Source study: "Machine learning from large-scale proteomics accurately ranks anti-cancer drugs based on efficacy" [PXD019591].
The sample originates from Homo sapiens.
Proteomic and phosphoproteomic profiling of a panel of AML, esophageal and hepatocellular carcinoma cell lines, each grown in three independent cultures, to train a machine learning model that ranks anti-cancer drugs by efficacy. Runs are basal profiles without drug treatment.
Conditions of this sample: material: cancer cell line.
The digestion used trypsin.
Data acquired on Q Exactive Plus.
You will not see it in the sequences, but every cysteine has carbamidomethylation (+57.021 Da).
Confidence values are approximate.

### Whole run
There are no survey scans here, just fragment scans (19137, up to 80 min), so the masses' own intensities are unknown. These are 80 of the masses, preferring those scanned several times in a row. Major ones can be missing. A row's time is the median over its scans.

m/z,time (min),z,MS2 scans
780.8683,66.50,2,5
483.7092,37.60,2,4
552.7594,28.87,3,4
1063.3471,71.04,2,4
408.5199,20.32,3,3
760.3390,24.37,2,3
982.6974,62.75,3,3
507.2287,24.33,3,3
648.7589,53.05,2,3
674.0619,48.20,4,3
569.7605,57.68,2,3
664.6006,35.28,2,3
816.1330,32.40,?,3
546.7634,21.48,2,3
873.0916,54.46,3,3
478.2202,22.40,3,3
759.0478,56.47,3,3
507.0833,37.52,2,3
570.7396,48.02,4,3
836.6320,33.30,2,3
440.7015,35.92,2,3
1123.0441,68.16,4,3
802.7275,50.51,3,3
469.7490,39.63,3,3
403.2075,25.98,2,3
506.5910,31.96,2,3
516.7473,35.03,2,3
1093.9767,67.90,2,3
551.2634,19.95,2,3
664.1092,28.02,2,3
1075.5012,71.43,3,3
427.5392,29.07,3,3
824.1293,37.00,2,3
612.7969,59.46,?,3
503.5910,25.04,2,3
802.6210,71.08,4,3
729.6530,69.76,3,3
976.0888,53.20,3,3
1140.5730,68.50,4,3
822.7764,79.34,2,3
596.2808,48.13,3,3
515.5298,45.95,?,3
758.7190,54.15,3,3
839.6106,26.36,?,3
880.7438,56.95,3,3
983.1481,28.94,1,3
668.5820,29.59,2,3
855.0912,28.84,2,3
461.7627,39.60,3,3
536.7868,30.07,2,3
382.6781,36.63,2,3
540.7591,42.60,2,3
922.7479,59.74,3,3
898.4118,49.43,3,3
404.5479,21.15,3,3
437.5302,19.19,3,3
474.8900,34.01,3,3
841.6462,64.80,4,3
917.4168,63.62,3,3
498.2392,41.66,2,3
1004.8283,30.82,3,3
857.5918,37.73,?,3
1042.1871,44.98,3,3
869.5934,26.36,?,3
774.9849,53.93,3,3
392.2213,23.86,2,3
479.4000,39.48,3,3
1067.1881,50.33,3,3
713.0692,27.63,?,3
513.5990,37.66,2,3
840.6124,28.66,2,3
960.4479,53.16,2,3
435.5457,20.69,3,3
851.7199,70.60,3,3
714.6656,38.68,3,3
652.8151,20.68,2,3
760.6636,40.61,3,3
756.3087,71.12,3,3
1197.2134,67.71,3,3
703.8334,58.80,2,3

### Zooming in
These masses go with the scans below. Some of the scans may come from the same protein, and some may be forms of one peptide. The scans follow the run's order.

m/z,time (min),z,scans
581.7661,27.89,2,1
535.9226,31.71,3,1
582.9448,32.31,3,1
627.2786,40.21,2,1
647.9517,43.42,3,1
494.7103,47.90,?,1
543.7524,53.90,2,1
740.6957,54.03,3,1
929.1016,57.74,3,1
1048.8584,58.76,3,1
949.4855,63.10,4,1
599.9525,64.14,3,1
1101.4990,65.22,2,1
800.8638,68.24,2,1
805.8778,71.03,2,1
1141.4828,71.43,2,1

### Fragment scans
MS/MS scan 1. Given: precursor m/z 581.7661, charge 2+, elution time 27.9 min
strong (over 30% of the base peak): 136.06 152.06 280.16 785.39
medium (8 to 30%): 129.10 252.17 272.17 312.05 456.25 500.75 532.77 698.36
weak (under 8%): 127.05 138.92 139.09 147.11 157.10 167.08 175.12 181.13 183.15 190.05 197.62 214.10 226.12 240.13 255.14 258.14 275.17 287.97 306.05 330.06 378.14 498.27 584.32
Assignment: S[+79.9663]PISNQPSPR, 0.99
Source protein: TGF-beta-activated kinase 1 and MAP3K7-binding protein 3 (TAB3, Q8N5C8)
Fragment ions:
- b_2-98, 167.08
- y_1, 175.12
- internal-QP, 226.12
- y_2-17, 255.14
- y_2, 272.17
- b_3-98, 280.16
- b_3, 378.14
- y_4, 456.25
- y_9^2+, 498.27
- precursor-98^2+, 532.77
- y_5, 584.32
- y_6, 698.36
- y_7, 785.39

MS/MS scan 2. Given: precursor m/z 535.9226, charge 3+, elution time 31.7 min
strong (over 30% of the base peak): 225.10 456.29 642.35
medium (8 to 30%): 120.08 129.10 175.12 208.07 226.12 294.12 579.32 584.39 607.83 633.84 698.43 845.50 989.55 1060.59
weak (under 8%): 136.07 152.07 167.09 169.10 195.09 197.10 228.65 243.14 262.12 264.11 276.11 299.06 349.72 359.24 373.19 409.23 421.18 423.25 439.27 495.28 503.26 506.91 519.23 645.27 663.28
Assignment: SHS[+79.9663]GPAGSFNKPAIR, 0.99
Source protein: ERBB receptor feedback inhibitor 1 (ERRFI1, Q9UJM3)
Fragment ions:
- imm F, 120.08
- internal-PA, 169.10
- y_1, 175.12
- a_2, 197.10
- b_2, 225.10
- internal-GPA, 226.12
- y_4^2+, 228.65
- internal-NK, 243.14
- internal-FN, 262.12
- b_3-98, 294.12
- y_6^2+, 349.72
- y_3, 359.24
- y_7^2+, 423.25
- y_4-17, 439.27
- y_4, 456.29
- y_9^2+, 495.28
- precursor-98^3+, 503.26
- y_14^3+, 506.91
- b_6-98, 519.23
- y_11^2+, 579.32
- y_5, 584.39
- y_12^2+, 607.83
- y_13-98^2+, 642.35
- b_8-98, 663.28
- y_6, 698.43
- y_7, 845.50
- y_9, 989.55
- y_10, 1060.59

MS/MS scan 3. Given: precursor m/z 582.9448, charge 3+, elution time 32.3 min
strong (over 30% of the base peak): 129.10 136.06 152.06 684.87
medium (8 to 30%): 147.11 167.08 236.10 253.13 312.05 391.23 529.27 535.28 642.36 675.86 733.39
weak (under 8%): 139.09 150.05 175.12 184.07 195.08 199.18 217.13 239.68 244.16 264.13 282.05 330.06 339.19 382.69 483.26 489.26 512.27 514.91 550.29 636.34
Assignment: NS[+79.9663]PPTLEGQHSKPFK, 0.90
Source protein: Serine/threonine-protein kinase 25 (STK25, O00506)
Fragment ions:
- y_1-18, 129.10
- y_1, 147.11
- b_2-98, 184.07
- b_2, 282.05
- y_3, 391.23
- y_13^3+, 489.26
- y_9^2+, 529.27
- precursor-98^3+, 550.29
- y_11^2+, 636.34
- y_12-18^2+, 675.86
- y_12^2+, 684.87
- y_13^2+, 733.39

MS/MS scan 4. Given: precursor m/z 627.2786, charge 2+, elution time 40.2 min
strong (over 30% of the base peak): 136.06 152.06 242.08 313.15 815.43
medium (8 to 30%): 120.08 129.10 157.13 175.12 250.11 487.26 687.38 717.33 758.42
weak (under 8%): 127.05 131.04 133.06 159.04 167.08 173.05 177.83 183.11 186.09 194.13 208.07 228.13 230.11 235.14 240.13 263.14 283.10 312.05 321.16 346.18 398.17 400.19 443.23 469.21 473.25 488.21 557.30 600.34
Assignment: DS[+79.9663]GVGASLTRPN, 0.99
Source protein: StAR-related lipid transfer protein 13 (STARD13, Q9Y3M8)
Fragment ions:
- y_1, 133.06
- internal-VGA, 228.13
- y_2, 230.11
- b_3-98, 242.08
- b_5-98, 398.17
- b_6-98, 469.21
- y_4, 487.26
- y_5, 600.34
- y_6, 687.38
- y_7, 758.42
- y_8, 815.43

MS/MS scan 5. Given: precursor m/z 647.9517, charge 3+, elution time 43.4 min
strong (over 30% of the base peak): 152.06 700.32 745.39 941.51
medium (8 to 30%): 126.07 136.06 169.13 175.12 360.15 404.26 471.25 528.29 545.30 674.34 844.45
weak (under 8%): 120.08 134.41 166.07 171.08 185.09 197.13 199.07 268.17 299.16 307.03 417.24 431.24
Assignment: SPS[+79.9663]DSSTASTPVAEQIER, 0.20 or SPSDS[+79.9663]STASTPVAEQIER, 0.15 or SPSDSS[+79.9663]TASTPVAEQIER, 0.15 or SPSDSST[+79.9663]ASTPVAEQIER, 0.10
The fragments leave the site open.
Source protein: Drebrin (DBN1, Q16643), if the peptide is right
Fragment ions for the leading candidate:
- internal-PV-28, 169.13
- y_1, 175.12
- b_2, 185.09
- internal-PV, 197.13
- internal-PVA, 268.17
- y_3, 417.24
- y_8^2+, 471.25
- y_4-17, 528.29
- y_4, 545.30
- y_5, 674.34
- y_6, 745.39
- y_7, 844.45
- y_8, 941.51

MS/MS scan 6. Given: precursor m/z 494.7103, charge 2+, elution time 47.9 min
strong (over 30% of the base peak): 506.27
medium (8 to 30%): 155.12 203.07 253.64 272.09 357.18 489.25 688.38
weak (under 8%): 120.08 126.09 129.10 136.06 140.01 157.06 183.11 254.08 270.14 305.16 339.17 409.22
Assignment: SDS[+79.9663]LPSFR, 0.99
Source protein: Microtubule-associated serine/threonine-protein kinase 4 (MAST4, O15021)
Fragment ions:
- imm F, 120.08
- b_2, 203.07
- y_4^2+, 253.64
- b_3-98, 272.09
- y_2-17, 305.16
- y_3, 409.22
- y_4-17, 489.25
- y_4, 506.27
- y_6-98, 688.38

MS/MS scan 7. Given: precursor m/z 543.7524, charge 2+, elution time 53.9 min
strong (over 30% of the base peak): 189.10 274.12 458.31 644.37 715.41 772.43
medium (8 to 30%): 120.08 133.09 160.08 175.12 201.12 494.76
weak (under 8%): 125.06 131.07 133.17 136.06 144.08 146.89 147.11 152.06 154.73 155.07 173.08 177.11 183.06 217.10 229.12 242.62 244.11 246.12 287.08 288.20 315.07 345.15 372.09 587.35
Assignment: S[+79.9663]FGAGEGLLR, 0.99
Source protein: Rho guanine nucleotide exchange factor 17 (ARHGEF17, Q96PE2)
Fragment ions:
- imm F, 120.08
- y_1, 175.12
- b_2-98, 217.10
- b_3-98, 274.12
- a_2, 287.08
- y_2, 288.20
- b_2, 315.07
- b_4-98, 345.15
- b_3, 372.09
- y_4, 458.31
- precursor-98^2+, 494.76
- y_5, 587.35
- y_6, 644.37
- y_7, 715.41
- y_8, 772.43

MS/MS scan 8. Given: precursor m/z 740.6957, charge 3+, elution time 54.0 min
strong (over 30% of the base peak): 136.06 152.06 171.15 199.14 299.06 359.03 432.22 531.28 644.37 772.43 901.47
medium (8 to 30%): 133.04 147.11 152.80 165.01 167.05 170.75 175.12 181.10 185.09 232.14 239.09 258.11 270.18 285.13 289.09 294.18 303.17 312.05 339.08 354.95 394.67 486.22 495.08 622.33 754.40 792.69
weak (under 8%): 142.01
Assignment: VVAPTISS[+79.9663]PVCQEQLVEAGR, 0.65 or VVAPTIS[+79.9663]SPVCQEQLVEAGR, 0.25 or VVAPT[+79.9663]ISSPVCQEQLVEAGR, 0.10
The fragments leave the site open.
Source protein: Talin-1 (TLN1, Q9Y490)
Fragment ions for the leading candidate:
- imm C(cam), 133.04
- a_2, 171.15
- y_1, 175.12
- b_2, 199.14
- y_2, 232.14
- internal-QE, 258.11
- b_3, 270.18
- internal-CQ, 289.09
- y_3, 303.17
- y_4, 432.22
- y_5, 531.28
- y_6, 644.37
- y_7-18, 754.40
- y_7, 772.43
- y_8, 901.47

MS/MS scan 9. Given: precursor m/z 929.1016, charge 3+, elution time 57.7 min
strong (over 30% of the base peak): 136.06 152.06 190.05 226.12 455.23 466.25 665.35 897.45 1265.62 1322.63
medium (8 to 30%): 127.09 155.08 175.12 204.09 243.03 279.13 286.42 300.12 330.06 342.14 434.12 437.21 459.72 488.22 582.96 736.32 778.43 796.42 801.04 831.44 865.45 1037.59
Assignment: GSGS[+79.9663]ALGGPLDPQFVGPSDTSLGAAPGHR, 0.65 or GS[+79.9663]GSALGGPLDPQFVGPSDTSLGAAPGHR, 0.25
The fragments leave the site open.
Source protein: FYVE, RhoGEF and PH domain-containing protein 1 (FGD1, P98174)
Fragment ions for the leading candidate:
- internal-GP-28, 127.09
- internal-GP, 155.08
- y_1, 175.12
- internal-PQ, 226.12
- internal-PSD, 300.12
- b_5-98, 342.14
- b_6-98, 455.23
- y_4, 466.25
- y_7, 665.35
- y_8, 778.43
- y_9, 865.45
- y_18^2+, 897.45
- y_13, 1265.62
- y_14, 1322.63

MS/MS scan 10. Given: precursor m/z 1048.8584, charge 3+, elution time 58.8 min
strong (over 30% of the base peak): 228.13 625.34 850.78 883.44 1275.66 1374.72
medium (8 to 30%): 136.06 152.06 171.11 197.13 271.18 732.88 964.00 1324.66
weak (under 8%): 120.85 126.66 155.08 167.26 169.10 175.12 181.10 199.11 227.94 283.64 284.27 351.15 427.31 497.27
Assignment: GLGAPTPPSGLSQGPTSWLRPPPTS[+79.9663]PGPQAR, 0.40 or GLGAPTPPSGLSQGPTS[+79.9663]WLRPPPTSPGPQAR, 0.05
The fragments leave the site open.
Source protein: TSC22 domain family protein 4 (TSC22D4, Q9Y3Q8), if the peptide is right
Fragment ions for the leading candidate:
- internal-GP, 155.08
- internal-AP, 169.10
- b_2, 171.11
- y_1, 175.12
- internal-PT-18, 181.10
- internal-PT, 199.11
- b_3, 228.13
- b_6, 497.27
- y_6, 625.34
- y_25-98^2+, 1275.66
- y_25^2+, 1324.66
- y_27-98^2+, 1374.72

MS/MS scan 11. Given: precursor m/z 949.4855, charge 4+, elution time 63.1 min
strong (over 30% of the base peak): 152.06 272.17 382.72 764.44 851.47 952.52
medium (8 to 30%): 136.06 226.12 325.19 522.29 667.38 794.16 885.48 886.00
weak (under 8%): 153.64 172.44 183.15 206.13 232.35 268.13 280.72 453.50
Assignment: EVTPILAQTQSSGPQTSTTPQVLS[+79.9663]PTITSPPNALPR, 0.30 or EVT[+79.9663]PILAQTQSSGPQTSTTPQVLSPTITSPPNALPR, 0.10 or EVTPILAQTQSSGPQTSTT[+79.9663]PQVLSPTITSPPNALPR, 0.05
The fragments leave the site open.
Source protein: Cell division cycle protein 27 homolog (CDC27, P30260), if the peptide is right
Fragment ions for the leading candidate:
- internal-PQ, 226.12
- y_2, 272.17
- internal-PQV, 325.19
- y_7^2+, 382.72
- b_5-18, 522.29
- y_7, 764.44
- y_8, 851.47
- y_9, 952.52

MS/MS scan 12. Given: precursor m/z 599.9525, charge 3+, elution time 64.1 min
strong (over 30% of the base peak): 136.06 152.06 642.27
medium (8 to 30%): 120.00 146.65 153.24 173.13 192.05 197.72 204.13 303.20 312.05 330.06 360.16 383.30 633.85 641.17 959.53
Assignment: S[+79.9663]ATDADVVNSGWLVVGK, 0.70 or SAT[+79.9663]DADVVNSGWLVVGK, 0.20
The fragments leave the site open.
Source protein: Golgi-specific brefeldin A-resistance guanine nucleotide exchange factor 1 (GBF1, Q92538)
Fragment ions for the leading candidate:
- y_2, 204.13
- y_3, 303.20
- b_6, 641.17
- b_7-98, 642.27
- y_9, 959.53

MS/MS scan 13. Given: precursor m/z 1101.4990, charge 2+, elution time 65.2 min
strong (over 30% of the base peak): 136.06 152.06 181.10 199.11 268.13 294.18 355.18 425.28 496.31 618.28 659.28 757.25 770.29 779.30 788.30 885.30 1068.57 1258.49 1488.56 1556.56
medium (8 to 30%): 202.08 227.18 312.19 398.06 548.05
Assignment: RSSSS[+79.9663]GDQSSDSLNSPTLLAL, 0.20 or RSSS[+79.9663]SGDQSSDSLNSPTLLAL, 0.15 or RSS[+79.9663]SSGDQSSDSLNSPTLLAL, 0.10 or RS[+79.9663]SSSGDQSSDSLNSPTLLAL, 0.10
The fragments leave the site open.
Source protein: Fos-related antigen 2 (FOSL2, P15408), if the peptide is right
Fragment ions for the leading candidate:
- internal-PTLL, 425.28
- internal-PTLLA, 496.31
- b_7-98, 659.28
- b_7, 757.25
- b_15-18^2+, 779.30
- b_15^2+, 788.30
- b_8, 885.30
- b_14, 1488.56

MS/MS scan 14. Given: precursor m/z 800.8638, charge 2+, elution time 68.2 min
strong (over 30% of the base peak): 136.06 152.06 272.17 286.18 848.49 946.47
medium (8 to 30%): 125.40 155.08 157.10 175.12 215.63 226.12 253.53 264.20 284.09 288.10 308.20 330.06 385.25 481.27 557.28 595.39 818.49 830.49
Assignment: GVS[+79.9663]MSLPSS[+79.9663]PLLPR, 0.45 or GVSMS[+79.9663]LPSS[+79.9663]PLLPR, 0.40 or GVS[+79.9663]MSLPS[+79.9663]SPLLPR, 0.05 or GVSMS[+79.9663]LPS[+79.9663]SPLLPR, 0.05
The fragments leave the site open.
Source protein: Protein TANC1 (TANC1, Q9C0D5)
Fragment ions for the leading candidate:
- b_2, 157.10
- y_1, 175.12
- b_3-98, 226.12
- y_2, 272.17
- y_3, 385.25
- b_6-98, 557.28
- y_5, 595.39
- y_8-98, 848.49
- y_8, 946.47

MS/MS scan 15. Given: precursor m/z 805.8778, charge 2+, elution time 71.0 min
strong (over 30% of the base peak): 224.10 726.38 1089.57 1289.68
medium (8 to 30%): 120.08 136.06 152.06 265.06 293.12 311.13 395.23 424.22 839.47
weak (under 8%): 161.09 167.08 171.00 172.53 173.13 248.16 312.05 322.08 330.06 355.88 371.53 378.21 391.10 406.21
Assignment: S[+79.9663]PGSISYLPSFFTK, 0.99
Source protein: Nuclear receptor corepressor 1 (NCOR1, O75376)
Fragment ions:
- imm F, 120.08
- b_2-98, 167.08
- b_3-98, 224.10
- y_2, 248.16
- b_2, 265.06
- b_4-98, 311.13
- b_3, 322.08
- b_4-18, 391.10
- y_3, 395.23
- b_5-98, 424.22
- y_6, 726.38
- y_7, 839.47
- y_9, 1089.57
- y_11, 1289.68

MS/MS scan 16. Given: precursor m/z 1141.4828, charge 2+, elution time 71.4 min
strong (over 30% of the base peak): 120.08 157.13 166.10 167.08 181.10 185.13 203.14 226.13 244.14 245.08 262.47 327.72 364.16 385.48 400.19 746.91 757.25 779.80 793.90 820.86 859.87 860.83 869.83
Assignment: RS[+79.9663]SSSGDQSSDSLNS[+79.9663]PTLLAL, 0.20 or RSS[+79.9663]SSGDQSSDSLNS[+79.9663]PTLLAL, 0.10 or RSSS[+79.9663]SGDQSSDSLNS[+79.9663]PTLLAL, 0.10
The fragments leave the site open.
Source protein: Fos-related antigen 2 (FOSL2, P15408), if the peptide is right
Fragment ions for the leading candidate:
- y_2-18, 185.13
- y_2, 203.14
- b_2-98, 226.13
- b_4-98, 400.19
- b_7, 757.25

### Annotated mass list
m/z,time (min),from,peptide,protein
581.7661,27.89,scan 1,S[+79.9663]PISNQPSPR,TAB3
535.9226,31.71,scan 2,SHS[+79.9663]GPAGSFNKPAIR,ERRFI1
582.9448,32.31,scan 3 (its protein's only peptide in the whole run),NS[+79.9663]PPTLEGQHSKPFK,STK25 (rests on one peptide)
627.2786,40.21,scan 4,DS[+79.9663]GVGASLTRPN,STARD13
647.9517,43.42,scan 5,SPS[+79.9663]DSSTASTPVAEQIER (only a guess),"DBN1, if the peptide is right"
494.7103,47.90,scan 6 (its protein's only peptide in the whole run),SDS[+79.9663]LPSFR,MAST4 (rests on one peptide)
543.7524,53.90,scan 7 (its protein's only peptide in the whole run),S[+79.9663]FGAGEGLLR,ARHGEF17 (rests on one peptide)
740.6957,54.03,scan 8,VVAPTISS[+79.9663]PVCQEQLVEAGR (site uncertain),TLN1
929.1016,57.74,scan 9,GSGS[+79.9663]ALGGPLDPQFVGPSDTSLGAAPGHR (site uncertain),FGD1
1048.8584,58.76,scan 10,GLGAPTPPSGLSQGPTSWLRPPPTS[+79.9663]PGPQAR (only a guess),"TSC22D4, if the peptide is right"
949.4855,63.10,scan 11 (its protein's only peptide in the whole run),EVTPILAQTQSSGPQTSTTPQVLS[+79.9663]PTITSPPNALPR (only a guess),"CDC27, if the peptide is right (rests on one peptide)"
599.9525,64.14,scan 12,S[+79.9663]ATDADVVNSGWLVVGK (site uncertain),GBF1
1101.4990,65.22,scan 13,RSSSS[+79.9663]GDQSSDSLNSPTLLAL (only a guess),"FOSL2, if the peptide is right"
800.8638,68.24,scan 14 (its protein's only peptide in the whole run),GVS[+79.9663]MSLPSS[+79.9663]PLLPR (site uncertain),TANC1 (rests on one peptide)
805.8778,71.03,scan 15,S[+79.9663]PGSISYLPSFFTK,NCOR1
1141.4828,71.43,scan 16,RS[+79.9663]SSSGDQSSDSLNS[+79.9663]PTLLAL (only a guess),"FOSL2, if the peptide is right"